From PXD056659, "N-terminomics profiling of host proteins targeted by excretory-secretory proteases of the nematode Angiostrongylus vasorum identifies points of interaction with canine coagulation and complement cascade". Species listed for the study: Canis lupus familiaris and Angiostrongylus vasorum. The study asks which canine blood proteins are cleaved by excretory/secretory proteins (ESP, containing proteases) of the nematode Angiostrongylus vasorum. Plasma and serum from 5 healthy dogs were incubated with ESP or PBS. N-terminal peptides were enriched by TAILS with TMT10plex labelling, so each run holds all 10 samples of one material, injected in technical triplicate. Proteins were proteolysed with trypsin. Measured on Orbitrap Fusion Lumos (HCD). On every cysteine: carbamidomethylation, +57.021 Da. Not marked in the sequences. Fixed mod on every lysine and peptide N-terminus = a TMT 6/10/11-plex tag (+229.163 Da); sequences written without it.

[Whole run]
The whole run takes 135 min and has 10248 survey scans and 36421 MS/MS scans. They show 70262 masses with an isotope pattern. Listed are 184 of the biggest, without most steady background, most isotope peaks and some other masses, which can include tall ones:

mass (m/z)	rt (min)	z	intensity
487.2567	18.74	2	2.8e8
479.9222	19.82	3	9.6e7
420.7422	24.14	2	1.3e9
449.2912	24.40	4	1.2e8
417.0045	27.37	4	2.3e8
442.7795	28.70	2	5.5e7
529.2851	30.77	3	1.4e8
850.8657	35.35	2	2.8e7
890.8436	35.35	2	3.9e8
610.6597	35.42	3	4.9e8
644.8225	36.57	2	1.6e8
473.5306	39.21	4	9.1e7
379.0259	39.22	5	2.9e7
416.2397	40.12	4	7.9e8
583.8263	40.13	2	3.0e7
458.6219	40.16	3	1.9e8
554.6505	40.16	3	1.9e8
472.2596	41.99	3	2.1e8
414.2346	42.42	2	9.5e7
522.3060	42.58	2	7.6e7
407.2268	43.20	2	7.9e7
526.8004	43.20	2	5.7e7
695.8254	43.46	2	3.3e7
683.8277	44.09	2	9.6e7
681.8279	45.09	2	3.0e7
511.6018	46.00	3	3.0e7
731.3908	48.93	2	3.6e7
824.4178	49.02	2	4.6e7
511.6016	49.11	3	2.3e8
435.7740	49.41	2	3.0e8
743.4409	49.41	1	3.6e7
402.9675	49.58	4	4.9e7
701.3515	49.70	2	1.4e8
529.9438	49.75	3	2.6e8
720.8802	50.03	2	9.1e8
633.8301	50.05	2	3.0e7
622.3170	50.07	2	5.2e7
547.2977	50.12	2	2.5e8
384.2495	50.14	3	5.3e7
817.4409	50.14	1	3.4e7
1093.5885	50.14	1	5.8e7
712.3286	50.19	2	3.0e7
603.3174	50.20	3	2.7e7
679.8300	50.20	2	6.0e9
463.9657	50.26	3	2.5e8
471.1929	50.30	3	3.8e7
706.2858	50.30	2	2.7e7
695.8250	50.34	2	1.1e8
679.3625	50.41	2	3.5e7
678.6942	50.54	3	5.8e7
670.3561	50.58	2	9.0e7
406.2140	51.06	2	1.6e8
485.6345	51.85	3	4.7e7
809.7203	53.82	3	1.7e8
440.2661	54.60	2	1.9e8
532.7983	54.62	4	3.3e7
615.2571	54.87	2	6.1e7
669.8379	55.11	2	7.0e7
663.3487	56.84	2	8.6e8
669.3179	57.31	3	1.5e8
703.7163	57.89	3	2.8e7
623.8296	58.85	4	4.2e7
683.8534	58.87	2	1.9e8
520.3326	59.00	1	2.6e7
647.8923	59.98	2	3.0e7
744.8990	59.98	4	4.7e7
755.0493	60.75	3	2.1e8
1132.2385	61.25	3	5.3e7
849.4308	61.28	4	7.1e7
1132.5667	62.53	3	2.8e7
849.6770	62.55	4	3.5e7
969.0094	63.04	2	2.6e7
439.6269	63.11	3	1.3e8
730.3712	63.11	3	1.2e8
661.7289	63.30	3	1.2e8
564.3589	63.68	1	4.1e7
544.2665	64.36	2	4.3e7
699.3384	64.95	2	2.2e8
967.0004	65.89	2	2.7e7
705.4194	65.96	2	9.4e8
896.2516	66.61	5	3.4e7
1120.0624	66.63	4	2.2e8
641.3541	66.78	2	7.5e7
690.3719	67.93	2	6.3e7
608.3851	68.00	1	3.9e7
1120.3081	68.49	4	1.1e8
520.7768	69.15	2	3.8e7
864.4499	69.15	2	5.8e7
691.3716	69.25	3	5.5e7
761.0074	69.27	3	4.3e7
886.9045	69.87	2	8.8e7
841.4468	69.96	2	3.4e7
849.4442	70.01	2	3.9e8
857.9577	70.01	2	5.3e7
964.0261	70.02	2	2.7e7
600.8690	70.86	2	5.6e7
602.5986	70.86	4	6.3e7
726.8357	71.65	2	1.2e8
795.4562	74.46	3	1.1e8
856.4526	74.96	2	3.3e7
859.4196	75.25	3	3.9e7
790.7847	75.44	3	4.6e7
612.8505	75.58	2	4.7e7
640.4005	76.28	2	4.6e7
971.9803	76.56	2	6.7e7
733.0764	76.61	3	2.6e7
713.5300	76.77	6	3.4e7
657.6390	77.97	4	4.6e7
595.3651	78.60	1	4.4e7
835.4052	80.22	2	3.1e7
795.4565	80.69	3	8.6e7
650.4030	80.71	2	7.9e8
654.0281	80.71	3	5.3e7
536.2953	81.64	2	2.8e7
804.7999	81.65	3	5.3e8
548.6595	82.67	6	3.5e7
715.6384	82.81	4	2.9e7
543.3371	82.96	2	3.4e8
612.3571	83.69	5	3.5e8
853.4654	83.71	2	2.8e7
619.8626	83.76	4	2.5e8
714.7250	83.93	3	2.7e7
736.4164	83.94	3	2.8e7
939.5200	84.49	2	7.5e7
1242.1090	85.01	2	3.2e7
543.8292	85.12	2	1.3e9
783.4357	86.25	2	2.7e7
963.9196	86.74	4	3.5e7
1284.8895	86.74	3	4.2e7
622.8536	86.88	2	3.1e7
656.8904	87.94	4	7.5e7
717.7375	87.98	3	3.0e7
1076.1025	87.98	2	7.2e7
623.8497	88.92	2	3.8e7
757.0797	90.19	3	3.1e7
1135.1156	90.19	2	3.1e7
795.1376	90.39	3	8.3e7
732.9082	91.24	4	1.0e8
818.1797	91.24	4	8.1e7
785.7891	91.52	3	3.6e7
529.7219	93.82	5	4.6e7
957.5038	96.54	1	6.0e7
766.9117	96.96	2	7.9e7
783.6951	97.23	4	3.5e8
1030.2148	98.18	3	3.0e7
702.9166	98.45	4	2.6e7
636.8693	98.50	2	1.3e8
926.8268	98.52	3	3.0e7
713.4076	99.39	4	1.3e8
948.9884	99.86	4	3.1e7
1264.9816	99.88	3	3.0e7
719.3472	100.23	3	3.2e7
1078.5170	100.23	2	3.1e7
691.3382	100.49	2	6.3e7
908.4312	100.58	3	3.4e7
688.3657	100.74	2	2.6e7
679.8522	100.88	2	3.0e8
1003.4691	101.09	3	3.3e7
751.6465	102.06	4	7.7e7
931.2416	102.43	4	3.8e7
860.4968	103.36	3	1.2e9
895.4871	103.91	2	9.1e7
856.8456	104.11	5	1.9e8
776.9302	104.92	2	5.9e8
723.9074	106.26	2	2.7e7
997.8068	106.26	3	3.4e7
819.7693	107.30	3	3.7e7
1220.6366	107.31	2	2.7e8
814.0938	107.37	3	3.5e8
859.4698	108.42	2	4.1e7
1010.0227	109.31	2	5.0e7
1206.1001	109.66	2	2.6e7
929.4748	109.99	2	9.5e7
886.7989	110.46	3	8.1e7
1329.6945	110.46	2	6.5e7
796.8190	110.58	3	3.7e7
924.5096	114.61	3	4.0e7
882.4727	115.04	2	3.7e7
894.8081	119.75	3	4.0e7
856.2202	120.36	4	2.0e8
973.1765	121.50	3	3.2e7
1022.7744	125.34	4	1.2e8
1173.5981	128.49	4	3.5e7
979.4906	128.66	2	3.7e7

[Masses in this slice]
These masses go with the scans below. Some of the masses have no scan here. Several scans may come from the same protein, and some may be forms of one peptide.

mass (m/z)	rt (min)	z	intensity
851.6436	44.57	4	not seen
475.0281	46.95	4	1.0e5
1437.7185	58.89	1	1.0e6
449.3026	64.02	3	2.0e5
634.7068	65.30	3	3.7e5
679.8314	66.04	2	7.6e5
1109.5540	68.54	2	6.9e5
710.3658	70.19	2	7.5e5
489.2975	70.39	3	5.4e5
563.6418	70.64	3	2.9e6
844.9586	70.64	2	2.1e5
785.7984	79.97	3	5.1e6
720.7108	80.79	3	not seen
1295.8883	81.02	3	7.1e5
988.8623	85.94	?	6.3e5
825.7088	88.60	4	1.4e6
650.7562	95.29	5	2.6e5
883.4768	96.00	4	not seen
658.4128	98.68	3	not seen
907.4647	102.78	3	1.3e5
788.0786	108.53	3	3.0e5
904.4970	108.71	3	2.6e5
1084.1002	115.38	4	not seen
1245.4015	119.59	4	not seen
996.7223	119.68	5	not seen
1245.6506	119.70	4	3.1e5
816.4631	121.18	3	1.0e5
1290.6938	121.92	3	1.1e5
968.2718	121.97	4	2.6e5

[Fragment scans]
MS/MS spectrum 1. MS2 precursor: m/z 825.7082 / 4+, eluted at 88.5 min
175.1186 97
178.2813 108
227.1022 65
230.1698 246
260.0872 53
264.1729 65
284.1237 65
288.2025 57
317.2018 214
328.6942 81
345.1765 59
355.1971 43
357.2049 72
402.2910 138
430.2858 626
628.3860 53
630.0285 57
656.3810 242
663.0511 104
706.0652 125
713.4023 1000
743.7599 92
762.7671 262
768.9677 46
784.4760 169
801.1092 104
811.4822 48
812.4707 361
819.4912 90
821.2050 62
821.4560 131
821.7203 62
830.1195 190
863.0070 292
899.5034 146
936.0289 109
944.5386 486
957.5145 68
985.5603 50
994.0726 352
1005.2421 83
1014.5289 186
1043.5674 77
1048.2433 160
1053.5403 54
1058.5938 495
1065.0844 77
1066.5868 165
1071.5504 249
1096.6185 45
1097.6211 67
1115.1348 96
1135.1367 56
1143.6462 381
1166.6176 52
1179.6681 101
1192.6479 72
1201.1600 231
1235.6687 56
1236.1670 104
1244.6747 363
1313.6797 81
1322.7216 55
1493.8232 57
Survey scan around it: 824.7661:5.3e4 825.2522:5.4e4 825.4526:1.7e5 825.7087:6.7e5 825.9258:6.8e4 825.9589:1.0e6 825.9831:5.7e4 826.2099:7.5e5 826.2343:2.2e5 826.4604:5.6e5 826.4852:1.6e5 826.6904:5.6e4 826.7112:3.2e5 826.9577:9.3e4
Fragment assignments:
175.12: y1
1066.59: y7
1179.67: y8
768.97: y9^2
819.49: y10^2
863.01: y11^2
944.54: y12^2
630.03: y12^3
994.07: y13^2
663.05: y13^3
1058.59: y14^2
706.07: y14^3
1115.13: y15^2
743.76: y15^3
1143.65: y16^2
762.77: y16^3
1201.16: y17^2
801.11: y17^3
1244.67: y18^2
830.12: y18^3
1322.72: y20^2
957.51: y22^3
317.20: b1
430.29: b2
656.38: b4
713.40: b5
812.47: b6
899.50: b7
1014.53: b8
1071.55: b9
1313.68: b11
936.03: y12-NH3^2
985.56: y13-NH3^2
1135.14: y16-NH3^2
1192.65: y17-NH3^2
1235.67: y18-H2O^2
1236.17: y18-NH3^2
1053.54: b9-H2O
1166.62: b10-H2O
402.29: a2
628.39: a4
784.48: a6
821.21: parent-H2O^4
821.46: parent-NH3^4
227.10: int. PE
260.09: int. SN(deam)G
284.12: int. PEG
230.17: intact tag
Hits:
1. SLPEGVSN(deam)GIEVYSTKISCKVTSR [99%]
Protein: Inter-alpha-trypsin inhibitor heavy chain H3 (ITIH3, A0A8P0SJ97, Canis lupus)

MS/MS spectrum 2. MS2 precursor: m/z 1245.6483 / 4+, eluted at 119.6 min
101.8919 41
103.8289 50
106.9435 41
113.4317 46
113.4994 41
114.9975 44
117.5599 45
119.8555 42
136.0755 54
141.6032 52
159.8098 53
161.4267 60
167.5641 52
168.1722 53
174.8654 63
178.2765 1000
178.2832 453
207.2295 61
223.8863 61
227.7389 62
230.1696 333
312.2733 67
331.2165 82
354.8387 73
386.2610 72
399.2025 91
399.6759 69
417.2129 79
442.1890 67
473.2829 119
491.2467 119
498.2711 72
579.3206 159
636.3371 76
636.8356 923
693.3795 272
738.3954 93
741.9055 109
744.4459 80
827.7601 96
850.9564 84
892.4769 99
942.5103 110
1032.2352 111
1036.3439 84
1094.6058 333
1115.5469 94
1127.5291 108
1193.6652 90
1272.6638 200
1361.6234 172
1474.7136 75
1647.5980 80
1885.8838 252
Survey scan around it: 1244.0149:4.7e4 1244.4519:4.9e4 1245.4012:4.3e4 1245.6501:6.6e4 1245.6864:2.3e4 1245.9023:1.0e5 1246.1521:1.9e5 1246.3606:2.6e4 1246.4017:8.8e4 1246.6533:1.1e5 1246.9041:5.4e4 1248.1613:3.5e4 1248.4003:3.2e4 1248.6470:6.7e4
Fragment assignments:
738.40: y6
1127.53: y9
1361.62: y11
1474.71: y12
1885.88: y16
331.22: b1
491.25: b2
473.28: b4^2
579.32: b6^2
1272.66: b7
636.84: b7^2
693.38: b8^2
741.91: b9^2
850.96: b11^2
892.48: b12-H2O^2
942.51: b13-NH3^2
417.21: int. PFAT
136.08: Y immonium
230.17: intact tag
Hits:
1. TCPKPDDIPFATVVPLKTFYDPGEQIAYTCQPGYVFR isolated at M+1 [90%]
Protein: Beta-2-glycoprotein 1 (APOH, P33703, Canis lupus)

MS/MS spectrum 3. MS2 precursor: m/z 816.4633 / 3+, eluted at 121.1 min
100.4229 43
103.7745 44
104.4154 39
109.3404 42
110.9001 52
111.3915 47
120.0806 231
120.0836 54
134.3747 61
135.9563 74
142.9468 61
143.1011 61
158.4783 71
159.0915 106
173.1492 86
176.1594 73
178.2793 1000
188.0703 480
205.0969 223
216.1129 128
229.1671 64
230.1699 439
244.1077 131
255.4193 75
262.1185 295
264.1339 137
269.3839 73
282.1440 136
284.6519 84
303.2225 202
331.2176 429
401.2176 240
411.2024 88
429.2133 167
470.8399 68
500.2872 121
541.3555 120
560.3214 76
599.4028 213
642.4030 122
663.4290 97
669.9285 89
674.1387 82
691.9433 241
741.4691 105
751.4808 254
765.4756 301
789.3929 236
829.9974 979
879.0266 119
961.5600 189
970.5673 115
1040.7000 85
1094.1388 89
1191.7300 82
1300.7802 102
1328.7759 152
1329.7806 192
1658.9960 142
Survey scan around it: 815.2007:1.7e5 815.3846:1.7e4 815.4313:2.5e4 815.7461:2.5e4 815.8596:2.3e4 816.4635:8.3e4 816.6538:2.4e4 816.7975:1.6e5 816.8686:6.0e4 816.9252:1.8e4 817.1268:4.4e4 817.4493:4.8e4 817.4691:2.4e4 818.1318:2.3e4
Fragment assignments:
205.10: y1
262.12: y2
789.39: y7
331.22: b1
541.36: b3
642.40: b4
741.47: b5
599.40: b7^2
663.43: b8^2
691.94: b9^2
765.48: b10^2
1659.00: b11
830.00: b11^2
970.57: b14^2
244.11: y2-H2O
961.56: b14-H2O^2
303.22: a1
264.13: int. PPS-H2O
282.14: int. PPS
429.21: int. PPSF
120.08: F immonium
159.09: W immonium
230.17: intact tag
Hits:
1. TPITVVKQGFEPPSFVGW [99%]
Protein: Gelsolin (GSN, A0A8I3P0N3, Canis lupus)

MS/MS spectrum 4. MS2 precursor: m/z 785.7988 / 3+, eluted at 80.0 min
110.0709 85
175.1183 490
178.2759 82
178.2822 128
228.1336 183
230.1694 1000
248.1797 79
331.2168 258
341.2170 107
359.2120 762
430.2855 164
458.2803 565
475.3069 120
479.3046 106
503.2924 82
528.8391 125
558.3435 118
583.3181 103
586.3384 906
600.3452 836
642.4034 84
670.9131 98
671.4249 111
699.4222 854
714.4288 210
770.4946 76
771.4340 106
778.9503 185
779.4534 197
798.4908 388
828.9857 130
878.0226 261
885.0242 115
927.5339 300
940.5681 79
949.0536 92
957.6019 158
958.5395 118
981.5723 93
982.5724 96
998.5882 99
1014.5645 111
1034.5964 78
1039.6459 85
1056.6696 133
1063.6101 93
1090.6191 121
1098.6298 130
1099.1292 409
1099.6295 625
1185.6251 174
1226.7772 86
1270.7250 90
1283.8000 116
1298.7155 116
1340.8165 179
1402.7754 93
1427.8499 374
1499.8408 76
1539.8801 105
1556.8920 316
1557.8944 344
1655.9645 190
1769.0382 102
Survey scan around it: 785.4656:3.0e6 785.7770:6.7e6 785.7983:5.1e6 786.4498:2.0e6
Fragment assignments:
175.12: y1
1655.96: y15
331.22: b1
558.34: b4
1034.60: b19^2
110.07: H immonium
230.17: intact tag
Hits:
1. TGLGAAAIPHPLAPSQVRTLR [45%]
2. LEGEKAVLENNLGAAVLR isolated at M+1 [10%]

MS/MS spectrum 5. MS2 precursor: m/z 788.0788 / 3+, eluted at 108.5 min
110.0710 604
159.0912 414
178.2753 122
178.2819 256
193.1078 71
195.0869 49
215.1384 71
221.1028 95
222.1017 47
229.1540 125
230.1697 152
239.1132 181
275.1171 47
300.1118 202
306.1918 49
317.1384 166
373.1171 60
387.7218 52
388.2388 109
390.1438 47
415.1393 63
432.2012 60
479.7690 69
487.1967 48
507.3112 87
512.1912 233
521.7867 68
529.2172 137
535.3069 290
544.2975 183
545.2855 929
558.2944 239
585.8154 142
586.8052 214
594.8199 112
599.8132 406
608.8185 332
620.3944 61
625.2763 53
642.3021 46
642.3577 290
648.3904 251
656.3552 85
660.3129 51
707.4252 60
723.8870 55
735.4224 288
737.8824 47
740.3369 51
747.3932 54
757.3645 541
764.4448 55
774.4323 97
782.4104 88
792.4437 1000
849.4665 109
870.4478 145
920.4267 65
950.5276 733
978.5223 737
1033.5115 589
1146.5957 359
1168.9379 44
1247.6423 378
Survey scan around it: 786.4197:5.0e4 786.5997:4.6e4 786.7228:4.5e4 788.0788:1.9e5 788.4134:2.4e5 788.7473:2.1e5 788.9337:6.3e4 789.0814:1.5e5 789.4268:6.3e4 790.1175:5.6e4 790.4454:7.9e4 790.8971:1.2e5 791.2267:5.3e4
Fragment assignments:
229.15: y2
545.29: y4
660.31: y5
757.36: y6
870.45: y7
1033.51: y8
1146.60: y9
1247.64: y10
388.24: b2
535.31: b3
648.39: b4
735.42: b5
792.44: b6
978.52: b7
558.29: b8^2
608.82: b9^2
642.30: y5-H2O
740.34: y6-NH3
774.43: b6-H2O
599.81: b9-H2O^2
656.36: b10-H2O^2
737.88: b11-H2O^2
507.31: a3
620.39: a4
707.43: a5
764.44: a6
950.53: a7
215.14: int. TI
221.10: int. HT-H2O
239.11: int. HT
317.14: int. CR
373.12: int. PDC
529.22: int. PDCR
110.07: H immonium
159.09: W immonium
230.17: intact tag
Hits:
1. GTFLSGWHTIYLPDCRPL [99%]
Protein: Ficolin 2 (FCN2, A0A8C0PRX5, Canis lupus)

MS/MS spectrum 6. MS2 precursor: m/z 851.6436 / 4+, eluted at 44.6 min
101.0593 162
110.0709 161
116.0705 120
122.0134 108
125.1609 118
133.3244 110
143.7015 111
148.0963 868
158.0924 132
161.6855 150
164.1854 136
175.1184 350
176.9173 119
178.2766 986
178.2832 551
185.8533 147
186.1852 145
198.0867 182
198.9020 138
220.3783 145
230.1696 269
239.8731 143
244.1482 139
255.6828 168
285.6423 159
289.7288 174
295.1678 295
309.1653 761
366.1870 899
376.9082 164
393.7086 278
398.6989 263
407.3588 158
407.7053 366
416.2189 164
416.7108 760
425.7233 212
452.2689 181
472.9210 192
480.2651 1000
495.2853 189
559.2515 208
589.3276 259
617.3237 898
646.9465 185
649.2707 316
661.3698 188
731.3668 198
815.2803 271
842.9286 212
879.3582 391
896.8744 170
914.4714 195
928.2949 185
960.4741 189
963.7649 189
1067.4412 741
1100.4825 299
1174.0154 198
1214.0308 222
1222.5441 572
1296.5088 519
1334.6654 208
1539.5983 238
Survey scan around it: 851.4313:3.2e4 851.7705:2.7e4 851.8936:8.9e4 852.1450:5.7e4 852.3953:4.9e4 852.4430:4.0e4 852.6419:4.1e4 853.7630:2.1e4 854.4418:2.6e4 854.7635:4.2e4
Fragment assignments:
175.12: y1
649.27: y5
879.36: y7
1067.44: y9
1296.51: y11
1539.60: y13
1100.48: y17^2
1174.02: y18^2
1222.54: y19^2
480.27: b2
617.32: b3
309.17: b3^2
731.37: b4
366.19: b4^2
416.71: b5^2
960.47: b6
158.09: y1-NH3
1214.03: y19-NH3^2
407.71: b5-H2O^2
452.27: a2
589.33: a3
661.37: int. STKD
110.07: H immonium
230.17: intact tag
Hits:
1. SYHNTQPFSTKDQDNDSTTENCAER [99%]
Protein: Ficolin 2 (FCN2, A0A8C0PRX5, Canis lupus)

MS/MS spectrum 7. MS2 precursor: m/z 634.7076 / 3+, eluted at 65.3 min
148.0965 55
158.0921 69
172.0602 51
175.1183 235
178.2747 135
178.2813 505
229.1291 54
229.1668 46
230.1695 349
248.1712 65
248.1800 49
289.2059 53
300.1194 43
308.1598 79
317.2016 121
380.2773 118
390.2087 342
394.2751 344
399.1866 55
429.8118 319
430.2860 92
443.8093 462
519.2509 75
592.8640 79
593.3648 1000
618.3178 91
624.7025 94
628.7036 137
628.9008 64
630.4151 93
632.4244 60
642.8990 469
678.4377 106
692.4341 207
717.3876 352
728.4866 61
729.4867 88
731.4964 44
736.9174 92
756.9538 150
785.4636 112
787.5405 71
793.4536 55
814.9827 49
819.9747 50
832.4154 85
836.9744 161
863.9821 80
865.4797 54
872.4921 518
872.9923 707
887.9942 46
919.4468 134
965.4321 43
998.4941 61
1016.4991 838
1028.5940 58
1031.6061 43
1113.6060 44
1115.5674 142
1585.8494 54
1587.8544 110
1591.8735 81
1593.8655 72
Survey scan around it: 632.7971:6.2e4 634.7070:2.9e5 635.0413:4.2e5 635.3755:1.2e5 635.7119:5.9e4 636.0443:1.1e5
Fragment assignments:
175.12: y1
390.21: y4
519.25: y5
618.32: y6
717.39: y7
832.42: y8
919.45: y9
1016.50: y10
1115.57: y11
736.92: y12^2
793.45: y13^2
317.20: b1
430.29: b2
787.54: b3
394.28: b3^2
443.81: b4^2
593.36: b7^2
642.90: b8^2
692.43: b9^2
756.95: b10^2
785.46: b11^2
158.09: y1-NH3
229.13: y2-NH3
998.49: y10-H2O
819.97: b12-H2O^2
289.21: a1
628.70: parent-H2O^3
300.12: int. PSD
399.19: int. VPSD
230.17: intact tag
Hits:
1. SLKVPSDVVEGSAR [99%]
Protein: Pregnancy zone protein-like (LOC611458, A0A8P0NTM6, Canis lupus)

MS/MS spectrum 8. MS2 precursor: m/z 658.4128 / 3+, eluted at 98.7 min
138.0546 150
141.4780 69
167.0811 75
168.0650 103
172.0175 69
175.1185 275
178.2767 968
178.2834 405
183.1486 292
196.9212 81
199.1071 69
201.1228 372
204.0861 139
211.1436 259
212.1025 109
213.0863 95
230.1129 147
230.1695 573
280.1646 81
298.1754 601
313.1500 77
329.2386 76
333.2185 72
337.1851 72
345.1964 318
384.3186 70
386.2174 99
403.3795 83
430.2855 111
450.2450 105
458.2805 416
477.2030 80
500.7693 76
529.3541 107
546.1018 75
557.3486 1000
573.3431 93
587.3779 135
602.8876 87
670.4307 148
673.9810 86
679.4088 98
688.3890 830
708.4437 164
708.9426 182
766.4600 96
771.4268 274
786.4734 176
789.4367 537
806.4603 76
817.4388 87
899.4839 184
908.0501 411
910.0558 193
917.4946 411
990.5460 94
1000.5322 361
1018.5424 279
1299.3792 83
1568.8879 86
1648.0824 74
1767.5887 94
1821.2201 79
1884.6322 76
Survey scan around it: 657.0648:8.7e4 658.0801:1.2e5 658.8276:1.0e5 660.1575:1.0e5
Fragment assignments:
175.12: y1
587.38: y9^2
708.44: y11^2
329.24: b1
557.35: b3
670.43: b4
679.41: b9^2
786.47: b11^2
529.35: a3
230.17: intact tag
708.94: y11^2+i
Hits:
1. VLDLEGSGKLTILR isolated at M+1 [99%]
Protein: Ficolin 2 (FCN2, A0A8C0PRX5, Canis lupus)

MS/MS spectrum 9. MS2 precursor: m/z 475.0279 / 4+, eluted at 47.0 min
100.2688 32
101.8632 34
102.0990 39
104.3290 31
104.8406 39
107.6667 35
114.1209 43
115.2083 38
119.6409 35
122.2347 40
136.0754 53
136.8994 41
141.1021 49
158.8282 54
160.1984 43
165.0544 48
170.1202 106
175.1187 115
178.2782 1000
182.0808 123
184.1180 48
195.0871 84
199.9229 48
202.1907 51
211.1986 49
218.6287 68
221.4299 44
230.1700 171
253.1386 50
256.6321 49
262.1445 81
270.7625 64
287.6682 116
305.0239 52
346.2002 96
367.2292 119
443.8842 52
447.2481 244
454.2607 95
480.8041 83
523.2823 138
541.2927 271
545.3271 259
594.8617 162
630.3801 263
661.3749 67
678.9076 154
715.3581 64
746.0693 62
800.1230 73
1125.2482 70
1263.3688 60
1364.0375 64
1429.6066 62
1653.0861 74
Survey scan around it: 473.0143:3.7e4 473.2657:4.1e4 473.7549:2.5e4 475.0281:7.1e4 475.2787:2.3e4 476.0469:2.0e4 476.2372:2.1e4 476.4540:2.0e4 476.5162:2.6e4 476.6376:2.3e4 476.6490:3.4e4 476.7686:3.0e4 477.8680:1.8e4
Fragment assignments:
175.12: y1
480.80: y6^2
545.33: y7^2
594.86: y8^2
630.38: y9^2
678.91: y10^2
367.23: b1
184.12: b1^2
454.26: b2
541.29: b3
218.63: b2-H2O^2
523.28: b3-H2O
262.14: b3-H2O^2
230.17: intact tag
Hits:
1. HSSPAVEVKETVR [99%]
Protein: Pregnancy zone protein-like (LOC611458, A0A8P0NTM6, Canis lupus)

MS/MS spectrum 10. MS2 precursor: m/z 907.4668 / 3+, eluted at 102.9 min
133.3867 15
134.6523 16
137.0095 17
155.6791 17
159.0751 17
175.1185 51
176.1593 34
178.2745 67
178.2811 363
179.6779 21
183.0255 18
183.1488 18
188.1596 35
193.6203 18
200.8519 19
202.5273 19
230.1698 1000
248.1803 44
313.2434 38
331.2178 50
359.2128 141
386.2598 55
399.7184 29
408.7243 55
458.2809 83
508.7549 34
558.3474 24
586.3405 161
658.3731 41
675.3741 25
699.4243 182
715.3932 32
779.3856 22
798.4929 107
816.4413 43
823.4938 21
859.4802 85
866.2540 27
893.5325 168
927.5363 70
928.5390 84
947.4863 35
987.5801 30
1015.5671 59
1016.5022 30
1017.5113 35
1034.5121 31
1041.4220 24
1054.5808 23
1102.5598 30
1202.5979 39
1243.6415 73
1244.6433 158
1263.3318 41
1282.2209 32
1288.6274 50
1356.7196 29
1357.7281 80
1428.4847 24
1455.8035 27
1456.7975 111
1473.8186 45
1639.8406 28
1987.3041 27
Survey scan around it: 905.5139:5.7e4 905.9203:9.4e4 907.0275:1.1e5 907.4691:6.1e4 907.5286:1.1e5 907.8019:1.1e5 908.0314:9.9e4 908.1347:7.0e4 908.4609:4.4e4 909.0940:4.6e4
Fragment assignments:
175.12: y1
859.48: y8
1102.56: y10
1288.63: y12
658.37: b5
715.39: b6
816.44: b7
947.49: b8
1034.51: b9
1016.50: b9-H2O
1202.60: b11-H2O
230.17: intact tag
1017.51: b9-H2O+i
Hits:
1. VSNGAGTMSVSLVADENPFAQGALR [90%]
Protein: Gelsolin (GSN, A0A8I3P0N3, Canis lupus)

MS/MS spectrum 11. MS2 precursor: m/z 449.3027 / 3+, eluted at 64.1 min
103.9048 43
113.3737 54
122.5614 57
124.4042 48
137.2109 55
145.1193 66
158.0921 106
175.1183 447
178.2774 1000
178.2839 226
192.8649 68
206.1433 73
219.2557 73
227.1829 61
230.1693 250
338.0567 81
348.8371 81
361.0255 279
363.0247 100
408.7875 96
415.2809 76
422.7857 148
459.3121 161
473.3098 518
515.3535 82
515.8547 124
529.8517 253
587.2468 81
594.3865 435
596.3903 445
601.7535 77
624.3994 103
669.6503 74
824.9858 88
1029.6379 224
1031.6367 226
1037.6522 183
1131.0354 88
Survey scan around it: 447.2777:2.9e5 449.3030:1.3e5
Fragment assignments:
175.12: y1
515.35: y7^2
422.79: b4^2
473.31: b5^2
529.85: b6^2
158.09: y1-NH3
230.17: intact tag
Hits:
1. SGKLTILR [99%]
Protein: Ficolin 2 (FCN2, A0A8C0PRX5, Canis lupus)

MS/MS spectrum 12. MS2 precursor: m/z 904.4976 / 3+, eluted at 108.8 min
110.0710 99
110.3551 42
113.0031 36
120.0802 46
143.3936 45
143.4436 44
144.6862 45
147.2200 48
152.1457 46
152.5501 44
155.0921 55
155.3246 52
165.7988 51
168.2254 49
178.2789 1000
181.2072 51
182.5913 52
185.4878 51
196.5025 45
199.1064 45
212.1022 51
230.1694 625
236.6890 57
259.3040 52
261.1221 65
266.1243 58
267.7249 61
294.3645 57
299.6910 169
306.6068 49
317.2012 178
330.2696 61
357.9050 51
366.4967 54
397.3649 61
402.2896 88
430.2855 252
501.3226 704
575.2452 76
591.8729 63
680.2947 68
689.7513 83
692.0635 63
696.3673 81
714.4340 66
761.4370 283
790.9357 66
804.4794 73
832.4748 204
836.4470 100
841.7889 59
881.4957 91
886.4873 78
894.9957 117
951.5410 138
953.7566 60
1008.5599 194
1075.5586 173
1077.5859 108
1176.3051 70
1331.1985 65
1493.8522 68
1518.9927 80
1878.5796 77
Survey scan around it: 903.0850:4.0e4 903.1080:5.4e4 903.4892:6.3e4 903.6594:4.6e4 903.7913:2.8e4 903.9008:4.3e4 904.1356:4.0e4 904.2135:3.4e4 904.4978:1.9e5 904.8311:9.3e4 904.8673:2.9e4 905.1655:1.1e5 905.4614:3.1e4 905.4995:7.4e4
Fragment assignments:
696.37: y6
317.20: b1
430.29: b2
501.32: b3
761.44: b5
832.47: b6
1075.56: b8
895.00: b12^2
951.54: b13^2
1008.56: b14^2
886.49: b12-NH3^2
402.29: a2
804.48: a6
575.25: int. PYAQD
714.43: int. VQEK
110.07: H immonium
230.17: intact tag
Hits:
1. SLAPYAQDVQEKLNHQLEGL [90%]
Protein: Apolipoprotein A-IV (APOA4, E2RE76, Canis lupus)

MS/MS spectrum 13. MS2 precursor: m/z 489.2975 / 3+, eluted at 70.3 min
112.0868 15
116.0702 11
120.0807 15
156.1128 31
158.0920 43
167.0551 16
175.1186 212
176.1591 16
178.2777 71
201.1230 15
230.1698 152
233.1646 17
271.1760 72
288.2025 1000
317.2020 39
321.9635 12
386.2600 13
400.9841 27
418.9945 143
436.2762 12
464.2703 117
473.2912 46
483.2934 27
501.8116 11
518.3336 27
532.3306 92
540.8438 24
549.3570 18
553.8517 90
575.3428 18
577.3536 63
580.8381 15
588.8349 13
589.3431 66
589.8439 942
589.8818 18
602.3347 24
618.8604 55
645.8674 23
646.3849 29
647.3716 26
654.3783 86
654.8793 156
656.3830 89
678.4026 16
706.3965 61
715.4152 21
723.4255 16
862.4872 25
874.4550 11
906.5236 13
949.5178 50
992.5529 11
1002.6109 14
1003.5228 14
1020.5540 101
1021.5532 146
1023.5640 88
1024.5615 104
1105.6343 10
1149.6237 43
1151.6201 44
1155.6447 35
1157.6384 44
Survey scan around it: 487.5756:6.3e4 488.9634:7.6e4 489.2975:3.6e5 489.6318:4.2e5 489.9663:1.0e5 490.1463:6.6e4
Fragment assignments:
175.12: y1
288.20: y2
1002.61: y6
501.81: y6^2
575.34: y7^2
317.20: b1
464.27: b2
577.35: b3
706.40: b4
532.33: b5^2
589.84: b6^2
646.38: b7^2
158.09: y1-NH3
271.18: y2-NH3
580.84: b6-H2O^2
436.28: a2
549.36: a3
678.40: a4
483.29: parent-H2O^3
473.29: int. KD
602.33: int. EKD
715.42: int. LEKD
112.09: R-NH3 immonium
120.08: F immonium
230.17: intact tag
Hits:
1. SFLEKDLR [99%]
Protein: Apolipoprotein A-IV (APOA4, E2RE76, Canis lupus)

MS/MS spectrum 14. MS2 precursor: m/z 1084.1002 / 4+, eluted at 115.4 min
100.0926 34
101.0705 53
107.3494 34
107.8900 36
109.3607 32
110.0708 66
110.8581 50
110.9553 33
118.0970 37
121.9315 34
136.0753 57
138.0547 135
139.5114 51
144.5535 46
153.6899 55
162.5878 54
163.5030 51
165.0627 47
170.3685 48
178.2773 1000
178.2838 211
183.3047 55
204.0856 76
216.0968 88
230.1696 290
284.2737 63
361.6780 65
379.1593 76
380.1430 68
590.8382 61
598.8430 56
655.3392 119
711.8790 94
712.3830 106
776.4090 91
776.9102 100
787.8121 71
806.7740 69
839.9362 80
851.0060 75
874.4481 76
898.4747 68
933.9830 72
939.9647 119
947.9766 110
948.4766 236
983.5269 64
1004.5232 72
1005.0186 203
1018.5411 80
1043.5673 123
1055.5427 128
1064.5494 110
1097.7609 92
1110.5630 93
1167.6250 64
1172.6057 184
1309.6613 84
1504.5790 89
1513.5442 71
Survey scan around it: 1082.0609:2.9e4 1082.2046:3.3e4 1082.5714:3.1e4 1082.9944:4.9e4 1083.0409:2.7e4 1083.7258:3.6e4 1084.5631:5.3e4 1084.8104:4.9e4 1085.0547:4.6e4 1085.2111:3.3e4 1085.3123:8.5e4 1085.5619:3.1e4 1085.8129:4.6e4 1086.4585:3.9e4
Fragment assignments: no ion series assigned
Hits: unknown

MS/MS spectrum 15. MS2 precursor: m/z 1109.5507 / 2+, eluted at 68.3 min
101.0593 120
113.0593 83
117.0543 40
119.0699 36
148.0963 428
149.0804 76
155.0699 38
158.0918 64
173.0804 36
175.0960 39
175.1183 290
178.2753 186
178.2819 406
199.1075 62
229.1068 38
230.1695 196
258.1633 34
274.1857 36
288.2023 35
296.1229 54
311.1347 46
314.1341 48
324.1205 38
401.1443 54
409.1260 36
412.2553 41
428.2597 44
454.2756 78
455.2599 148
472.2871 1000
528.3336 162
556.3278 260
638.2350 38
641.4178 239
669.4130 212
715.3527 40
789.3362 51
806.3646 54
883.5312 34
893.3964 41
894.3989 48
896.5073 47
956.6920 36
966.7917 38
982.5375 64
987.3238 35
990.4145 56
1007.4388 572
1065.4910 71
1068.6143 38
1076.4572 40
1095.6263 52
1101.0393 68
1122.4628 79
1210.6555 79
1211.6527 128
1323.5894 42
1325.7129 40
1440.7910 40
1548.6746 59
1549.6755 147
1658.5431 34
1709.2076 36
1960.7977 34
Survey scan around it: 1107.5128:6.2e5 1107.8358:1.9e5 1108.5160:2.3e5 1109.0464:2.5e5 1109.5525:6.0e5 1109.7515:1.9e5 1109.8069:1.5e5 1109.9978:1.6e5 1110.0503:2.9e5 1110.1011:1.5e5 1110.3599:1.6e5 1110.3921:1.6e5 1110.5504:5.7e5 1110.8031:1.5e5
Fragment assignments: no ion series assigned
Hits: no peptide assigned

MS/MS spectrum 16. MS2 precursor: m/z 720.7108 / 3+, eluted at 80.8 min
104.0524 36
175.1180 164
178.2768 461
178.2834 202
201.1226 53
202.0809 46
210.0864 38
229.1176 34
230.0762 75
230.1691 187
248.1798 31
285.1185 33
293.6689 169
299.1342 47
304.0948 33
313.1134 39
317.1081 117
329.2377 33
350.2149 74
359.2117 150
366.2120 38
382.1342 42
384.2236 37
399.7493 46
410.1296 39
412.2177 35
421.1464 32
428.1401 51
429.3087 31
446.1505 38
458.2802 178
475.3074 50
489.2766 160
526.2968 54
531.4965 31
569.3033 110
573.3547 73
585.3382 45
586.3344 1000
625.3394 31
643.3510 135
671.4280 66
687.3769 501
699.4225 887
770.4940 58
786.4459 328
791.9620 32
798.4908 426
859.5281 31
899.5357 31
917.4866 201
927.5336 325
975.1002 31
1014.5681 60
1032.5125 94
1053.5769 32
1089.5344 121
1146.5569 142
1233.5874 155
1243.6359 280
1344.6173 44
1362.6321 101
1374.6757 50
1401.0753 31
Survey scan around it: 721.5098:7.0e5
Fragment assignments:
175.12: y1
489.28: y5
293.67: y6^2
687.38: y7
786.45: y8
899.54: y9
1014.57: y10
359.21: b1
458.28: b2
586.33: b3
1032.51: b7
1089.53: b8
1146.56: b9
1374.68: b11
1053.58: y11-H2O
569.30: b3-NH3
201.12: int. VT
202.08: int. SGG
229.12: int. VE
230.08: int. GGD
299.13: int. PGGS
317.11: int. SGGD
412.22: int. PGGSL
104.05: M immonium
230.17: intact tag
Hits:
1. EVQMVESGGDLVTPGGSLR [75%]

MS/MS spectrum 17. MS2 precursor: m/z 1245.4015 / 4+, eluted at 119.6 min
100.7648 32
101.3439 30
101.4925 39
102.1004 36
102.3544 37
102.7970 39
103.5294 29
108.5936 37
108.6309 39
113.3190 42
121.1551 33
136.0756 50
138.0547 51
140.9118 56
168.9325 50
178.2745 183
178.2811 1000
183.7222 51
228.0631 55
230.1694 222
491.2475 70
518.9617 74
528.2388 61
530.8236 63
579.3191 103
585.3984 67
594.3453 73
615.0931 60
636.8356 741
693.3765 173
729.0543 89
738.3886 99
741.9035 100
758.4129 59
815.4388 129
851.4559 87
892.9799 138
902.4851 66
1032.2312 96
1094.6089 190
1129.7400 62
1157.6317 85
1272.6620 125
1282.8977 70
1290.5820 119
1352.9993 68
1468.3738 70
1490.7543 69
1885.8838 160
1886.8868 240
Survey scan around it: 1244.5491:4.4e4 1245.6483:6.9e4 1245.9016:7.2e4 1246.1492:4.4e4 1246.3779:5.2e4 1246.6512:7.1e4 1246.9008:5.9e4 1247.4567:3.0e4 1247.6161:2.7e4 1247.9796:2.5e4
Fragment assignments:
738.39: y6
1290.58: y10
1885.88: y16
491.25: b2
1157.63: b6
579.32: b6^2
1272.66: b7
636.84: b7^2
693.38: b8^2
741.90: b9^2
815.44: b10^2
136.08: Y immonium
230.17: intact tag
1886.89: y16+i
Hits:
1. TCPKPDDIPFATVVPLKTFYDPGEQIAYTCQPGYVFR [90%]
Protein: Beta-2-glycoprotein 1 (APOH, P33703, Canis lupus)

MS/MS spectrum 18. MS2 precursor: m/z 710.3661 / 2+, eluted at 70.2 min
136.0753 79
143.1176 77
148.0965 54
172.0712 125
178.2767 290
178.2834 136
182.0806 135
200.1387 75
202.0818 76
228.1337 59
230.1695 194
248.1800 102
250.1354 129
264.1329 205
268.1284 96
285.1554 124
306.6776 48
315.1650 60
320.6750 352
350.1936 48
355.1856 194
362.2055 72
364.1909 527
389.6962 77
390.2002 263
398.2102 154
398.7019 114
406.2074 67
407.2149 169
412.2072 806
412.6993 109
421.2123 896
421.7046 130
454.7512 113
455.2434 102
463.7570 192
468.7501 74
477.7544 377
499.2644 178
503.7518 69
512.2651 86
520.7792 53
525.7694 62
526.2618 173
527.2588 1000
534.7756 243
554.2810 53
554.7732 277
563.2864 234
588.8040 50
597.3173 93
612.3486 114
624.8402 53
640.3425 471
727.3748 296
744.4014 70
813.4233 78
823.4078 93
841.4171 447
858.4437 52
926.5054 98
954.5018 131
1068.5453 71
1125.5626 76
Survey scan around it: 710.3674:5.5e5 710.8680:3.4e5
Fragment assignments:
182.08: y1
390.20: b1
527.26: b2
640.34: b3
727.37: b4
841.42: b5
421.21: b5^2
954.50: b6
477.75: b6^2
1068.55: b7
534.78: b7^2
1125.56: b8
563.29: b8^2
823.41: b5-H2O
412.21: b5-H2O^2
412.70: b5-NH3^2
468.75: b6-H2O^2
525.77: b7-H2O^2
526.26: b7-NH3^2
554.28: b8-H2O^2
554.77: b8-NH3^2
362.21: a1
499.26: a2
612.35: a3
813.42: a5
926.51: a6
172.07: int. NG
200.14: int. NL-CO
202.08: int. SN
228.13: int. NL
285.16: int. LNG
315.17: int. LSN
136.08: Y immonium
230.17: intact tag
Hits:
1. CHLSNLNGLY [99%]
Protein: Ficolin 2 (FCN2, A0A8C0PRX5, Canis lupus)

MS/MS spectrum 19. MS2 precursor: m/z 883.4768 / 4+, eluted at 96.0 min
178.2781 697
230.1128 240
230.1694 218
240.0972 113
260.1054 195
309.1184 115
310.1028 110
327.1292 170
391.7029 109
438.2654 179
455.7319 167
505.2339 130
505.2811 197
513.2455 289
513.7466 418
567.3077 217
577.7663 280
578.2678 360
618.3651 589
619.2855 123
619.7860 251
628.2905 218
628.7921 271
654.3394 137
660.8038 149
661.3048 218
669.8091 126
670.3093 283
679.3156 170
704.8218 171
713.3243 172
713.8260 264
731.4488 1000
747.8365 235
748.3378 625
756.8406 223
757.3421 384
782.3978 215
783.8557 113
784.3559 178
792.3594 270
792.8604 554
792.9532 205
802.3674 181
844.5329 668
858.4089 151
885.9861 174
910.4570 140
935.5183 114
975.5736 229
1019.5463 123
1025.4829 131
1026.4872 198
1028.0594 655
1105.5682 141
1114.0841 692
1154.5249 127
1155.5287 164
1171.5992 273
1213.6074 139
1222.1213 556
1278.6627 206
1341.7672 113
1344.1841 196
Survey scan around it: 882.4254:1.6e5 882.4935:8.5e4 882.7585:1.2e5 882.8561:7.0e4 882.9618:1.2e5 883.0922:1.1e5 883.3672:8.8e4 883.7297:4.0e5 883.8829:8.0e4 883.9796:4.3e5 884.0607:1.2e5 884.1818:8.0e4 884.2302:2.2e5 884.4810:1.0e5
Fragment assignments:
1341.77: y9
792.95: y11^2
885.99: y13^2
935.52: y14^2
1028.06: y16^2
1114.08: y18^2
1171.60: y19^2
1222.12: y20^2
1278.66: y21^2
1344.18: y22^2
505.28: b3
618.37: b4
731.45: b5
844.53: b6
975.57: b7
1019.55: y16-NH3^2
1105.57: y18-NH3^2
1213.61: y20-NH3^2
230.17: intact tag
Hits:
1. STSIIIMLTDGDANVGESRPEKIQENVR [90%]
Protein: Inter-alpha-trypsin inhibitor heavy chain H3 (ITIH3, A0A8P0SJ97, Canis lupus)

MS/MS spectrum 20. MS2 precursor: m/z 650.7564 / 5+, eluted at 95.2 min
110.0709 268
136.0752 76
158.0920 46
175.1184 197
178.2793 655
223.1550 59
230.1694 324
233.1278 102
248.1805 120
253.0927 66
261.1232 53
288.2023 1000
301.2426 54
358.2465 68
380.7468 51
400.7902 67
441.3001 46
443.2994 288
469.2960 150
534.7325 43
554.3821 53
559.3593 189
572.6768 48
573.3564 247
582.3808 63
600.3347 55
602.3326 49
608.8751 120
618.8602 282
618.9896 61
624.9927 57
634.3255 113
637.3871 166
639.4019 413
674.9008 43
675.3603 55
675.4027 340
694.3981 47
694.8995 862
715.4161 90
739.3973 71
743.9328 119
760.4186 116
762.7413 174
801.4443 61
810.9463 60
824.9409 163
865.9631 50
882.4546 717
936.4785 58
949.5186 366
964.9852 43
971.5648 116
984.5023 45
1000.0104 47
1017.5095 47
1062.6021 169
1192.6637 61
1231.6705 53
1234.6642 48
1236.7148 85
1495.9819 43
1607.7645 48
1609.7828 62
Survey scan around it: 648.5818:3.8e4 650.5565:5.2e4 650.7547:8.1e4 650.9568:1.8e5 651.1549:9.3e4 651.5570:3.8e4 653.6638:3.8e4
Fragment assignments:
175.12: y1
288.20: y2
380.75: y4^2
1236.71: y8
618.86: y8^2
675.40: y9^2
743.93: y10^2
801.44: y11^2
865.96: y12^2
1017.51: y15^2
358.25: b2^2
443.30: b4^2
573.36: b6^2
608.88: b7^2
637.39: b8^2
694.90: b9^2
760.42: b10^2
824.94: b11^2
882.45: b12^2
634.33: b13^3
158.09: y1-NH3
233.13: int. PY-CO
253.09: int. DH
261.12: int. PY
602.33: int. EKD
715.42: int. LEKD
110.07: H immonium
136.08: Y immonium
230.17: intact tag
Hits:
1. QKLGPYAGDMEDHLSFLEKDLR [99%]
Protein: Apolipoprotein A-IV (APOA4, E2RE76, Canis lupus)

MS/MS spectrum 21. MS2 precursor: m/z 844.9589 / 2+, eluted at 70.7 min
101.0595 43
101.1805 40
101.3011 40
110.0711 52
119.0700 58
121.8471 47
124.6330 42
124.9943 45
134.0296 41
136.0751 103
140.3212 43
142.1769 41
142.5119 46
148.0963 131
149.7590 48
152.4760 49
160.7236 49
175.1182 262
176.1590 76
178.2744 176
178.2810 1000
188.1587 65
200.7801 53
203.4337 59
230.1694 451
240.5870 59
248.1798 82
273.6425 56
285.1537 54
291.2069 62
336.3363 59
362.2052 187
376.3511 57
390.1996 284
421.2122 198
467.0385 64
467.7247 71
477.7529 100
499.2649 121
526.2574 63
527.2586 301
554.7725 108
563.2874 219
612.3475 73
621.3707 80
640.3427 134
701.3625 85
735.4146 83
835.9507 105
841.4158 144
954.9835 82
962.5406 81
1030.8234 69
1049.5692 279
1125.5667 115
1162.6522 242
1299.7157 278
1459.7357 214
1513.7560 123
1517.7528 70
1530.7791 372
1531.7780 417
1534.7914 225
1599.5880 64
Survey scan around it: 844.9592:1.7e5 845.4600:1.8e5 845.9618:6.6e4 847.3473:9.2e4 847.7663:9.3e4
Compared with scan 18, this peptide measures about 269.19 Da heavier. Recurring here: scan 18's b1, b2, b3, b5, b6^2, b8 and b8^2.
Fragment assignments:
175.12: y1
621.37: y5
735.41: y6
962.54: y8
1049.57: y9
1162.65: y10
1299.72: y11
390.20: b1
527.26: b2
640.34: b3
841.42: b5
477.75: b6^2
1125.57: b8
563.29: b8^2
701.36: b10^2
526.26: b7-NH3^2
554.77: b8-NH3^2
362.21: a1
499.26: a2
612.35: a3
835.95: parent-H2O^2
285.15: int. LNG
110.07: H immonium
136.08: Y immonium
230.17: intact tag
Hits:
1. CHLSNLNGLYLR [99%]
Protein: Ficolin 2 (FCN2, A0A8C0PRX5, Canis lupus)

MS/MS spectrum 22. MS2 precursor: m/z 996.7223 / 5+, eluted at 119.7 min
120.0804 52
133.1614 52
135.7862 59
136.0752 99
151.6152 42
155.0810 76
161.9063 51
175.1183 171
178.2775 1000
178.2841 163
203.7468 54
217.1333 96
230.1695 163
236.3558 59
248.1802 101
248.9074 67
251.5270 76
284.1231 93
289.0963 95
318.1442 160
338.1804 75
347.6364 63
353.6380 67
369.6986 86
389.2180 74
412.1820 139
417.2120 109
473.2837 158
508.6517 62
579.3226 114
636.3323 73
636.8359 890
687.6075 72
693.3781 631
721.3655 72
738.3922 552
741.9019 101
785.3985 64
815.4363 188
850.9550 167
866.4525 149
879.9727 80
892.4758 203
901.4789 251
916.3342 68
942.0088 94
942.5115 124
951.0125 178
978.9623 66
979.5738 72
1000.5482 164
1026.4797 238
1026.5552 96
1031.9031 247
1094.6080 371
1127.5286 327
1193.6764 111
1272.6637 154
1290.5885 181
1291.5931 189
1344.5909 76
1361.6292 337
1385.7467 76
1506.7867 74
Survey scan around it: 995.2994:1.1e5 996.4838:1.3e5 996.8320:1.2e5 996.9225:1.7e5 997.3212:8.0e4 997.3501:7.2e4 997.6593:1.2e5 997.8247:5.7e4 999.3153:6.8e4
Fragment assignments:
175.12: y1
738.39: y6
369.70: y6^2
866.45: y7
1026.48: y8
1127.53: y9
1290.59: y10
1361.63: y11
473.28: b4^2
579.32: b6^2
1272.66: b7
636.84: b7^2
1385.75: b8
693.38: b8^2
741.90: b9^2
815.44: b10^2
850.96: b11^2
901.48: b12^2
951.01: b13^2
1000.55: b14^2
1031.90: b21^3
721.37: y6-NH3
1344.59: y11-NH3
892.48: b12-H2O^2
942.01: b13-H2O^2
155.08: int. PG
284.12: int. PGE
289.10: int. CQ
318.14: int. PGY
412.18: int. PGEQ
417.21: int. PFAT
979.57: int. PLKTFY
120.08: F immonium
136.08: Y immonium
230.17: intact tag
942.51: b13-H2O^2+i
1291.59: y10+i
Hits:
1. TCPKPDDIPFATVVPLKTFYDPGEQIAYTCQPGYVFR isolated at M+1 [98%]
Protein: Beta-2-glycoprotein 1 (APOH, P33703, Canis lupus)

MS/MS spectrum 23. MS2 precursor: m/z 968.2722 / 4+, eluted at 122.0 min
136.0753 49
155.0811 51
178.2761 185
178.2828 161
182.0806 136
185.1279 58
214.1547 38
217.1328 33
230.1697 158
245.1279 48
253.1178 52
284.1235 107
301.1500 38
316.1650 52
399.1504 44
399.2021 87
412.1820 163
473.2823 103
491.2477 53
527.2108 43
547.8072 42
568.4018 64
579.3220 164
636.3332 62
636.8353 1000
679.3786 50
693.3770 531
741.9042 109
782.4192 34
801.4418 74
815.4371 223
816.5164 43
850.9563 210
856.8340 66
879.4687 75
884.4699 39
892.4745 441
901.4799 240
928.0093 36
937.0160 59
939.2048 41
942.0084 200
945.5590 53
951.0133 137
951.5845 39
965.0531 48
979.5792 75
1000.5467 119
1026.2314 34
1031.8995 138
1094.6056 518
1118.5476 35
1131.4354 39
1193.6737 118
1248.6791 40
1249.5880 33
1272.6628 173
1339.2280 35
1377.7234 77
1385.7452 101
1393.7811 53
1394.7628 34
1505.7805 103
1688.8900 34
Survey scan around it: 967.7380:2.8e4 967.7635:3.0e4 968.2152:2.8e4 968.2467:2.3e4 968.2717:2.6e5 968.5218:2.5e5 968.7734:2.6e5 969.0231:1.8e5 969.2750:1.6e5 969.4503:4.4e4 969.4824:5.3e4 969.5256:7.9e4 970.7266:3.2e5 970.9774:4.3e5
Compared with scan 17, the neutral mass is about 1108.52 Da lighter. Shared peaks include that scan's b2, b6^2, b7, b7^2, b8^2, b9^2 and b10^2.
Fragment assignments:
182.08: y1
253.12: y2
491.25: b2
945.56: b4
473.28: b4^2
579.32: b6^2
1272.66: b7
636.84: b7^2
1385.75: b8
693.38: b8^2
741.90: b9^2
815.44: b10^2
850.96: b11^2
901.48: b12^2
951.01: b13^2
1000.55: b14^2
939.20: b19^3
1031.90: b21^3
892.47: b12-H2O^2
942.01: b13-H2O^2
155.08: int. PG
185.13: int. IA
217.13: int. PF-CO
245.13: int. PF
284.12: int. PGE
316.17: int. PFA
399.15: int. DPGE
412.18: int. PGEQ
527.21: int. TFYD
568.40: int. PLK
782.42: int. PKPDD
816.52: int. PLKTF
979.58: int. PLKTFY
136.08: Y immonium
230.17: intact tag
Hits:
1. TCPKPDDIPFATVVPLKTFYDPGEQIAY [99%]
Protein: Beta-2-glycoprotein 1 (APOH, P33703, Canis lupus)

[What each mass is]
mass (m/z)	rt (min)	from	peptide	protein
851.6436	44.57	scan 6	SYHNTQPFSTKDQDNDSTTENCAER	FCN2
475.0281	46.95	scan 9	HSSPAVEVKETVR	Pregnancy zone protein-like (A0A8P0NTM6)
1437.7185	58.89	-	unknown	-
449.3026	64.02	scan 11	SGKLTILR	FCN2
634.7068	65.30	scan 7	SLKVPSDVVEGSAR	Pregnancy zone protein-like (A0A8P0NTM6)
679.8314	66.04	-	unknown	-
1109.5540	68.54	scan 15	unknown	-
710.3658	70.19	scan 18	CHLSNLNGLY	FCN2
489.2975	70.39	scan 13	SFLEKDLR	APOA4
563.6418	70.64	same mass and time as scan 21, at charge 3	CHLSNLNGLYLR	FCN2
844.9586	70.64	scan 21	CHLSNLNGLYLR	FCN2
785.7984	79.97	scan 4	TGLGAAAIPHPLAPSQVRTLR (only a guess)	-
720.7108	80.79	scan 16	EVQMVESGGDLVTPGGSLR (uncertain)	-
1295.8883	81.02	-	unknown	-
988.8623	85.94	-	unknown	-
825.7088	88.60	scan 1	SLPEGVSN(deam)GIEVYSTKISCKVTSR	ITIH3
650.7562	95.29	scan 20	QKLGPYAGDMEDHLSFLEKDLR	APOA4
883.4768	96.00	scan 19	STSIIIMLTDGDANVGESRPEKIQENVR	ITIH3
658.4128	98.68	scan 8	VLDLEGSGKLTILR isolated at M+1	FCN2
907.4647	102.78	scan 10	VSNGAGTMSVSLVADENPFAQGALR	GSN
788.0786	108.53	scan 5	GTFLSGWHTIYLPDCRPL	FCN2
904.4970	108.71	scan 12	SLAPYAQDVQEKLNHQLEGL	APOA4
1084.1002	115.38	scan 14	unknown	-
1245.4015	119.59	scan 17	TCPKPDDIPFATVVPLKTFYDPGEQIAYTCQPGYVFR	APOH
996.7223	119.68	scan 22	TCPKPDDIPFATVVPLKTFYDPGEQIAYTCQPGYVFR isolated at M+1	APOH
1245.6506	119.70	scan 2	TCPKPDDIPFATVVPLKTFYDPGEQIAYTCQPGYVFR isolated at M+1	APOH
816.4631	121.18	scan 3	TPITVVKQGFEPPSFVGW	GSN
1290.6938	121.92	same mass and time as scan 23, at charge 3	TCPKPDDIPFATVVPLKTFYDPGEQIAY	APOH
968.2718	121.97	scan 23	TCPKPDDIPFATVVPLKTFYDPGEQIAY	APOH

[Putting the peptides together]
- Scans 1 and 19: 2 peptides of Inter-alpha-trypsin inhibitor heavy chain H3 (ITIH3, A0A8P0SJ97, Canis lupus). These scans cover residues 34-57 and 386-413 of its 891 residues.
- Scans 2, 17, 22 and 23: 2 peptides of Beta-2-glycoprotein 1 (APOH, P33703, Canis lupus). These scans cover residues 22-58 of its 345 residues.
- Scans 3 and 10: 2 peptides of Gelsolin (GSN, A0A8I3P0N3, Canis lupus). These scans cover residues 392-416 and 831-848 of its 871 residues.
- Scans 5, 6, 8, 11, 18 and 21: 6 peptides of Ficolin 2 (FCN2, A0A8C0PRX5, Canis lupus). These scans cover residues 34-47, 121-138, 245-269 and 279-290 of its 322 residues.
- Scans 7 and 9: 2 peptides of Pregnancy zone protein-like (LOC611458, A0A8P0NTM6, Canis lupus). These scans cover residues 723-735 and 935-948 of its 1478 residues.
- Scans 12, 13 and 20: 3 peptides of Apolipoprotein A-IV (APOA4, E2RE76, Canis lupus). These scans cover residues 216-235 and 321-342 of its 378 residues.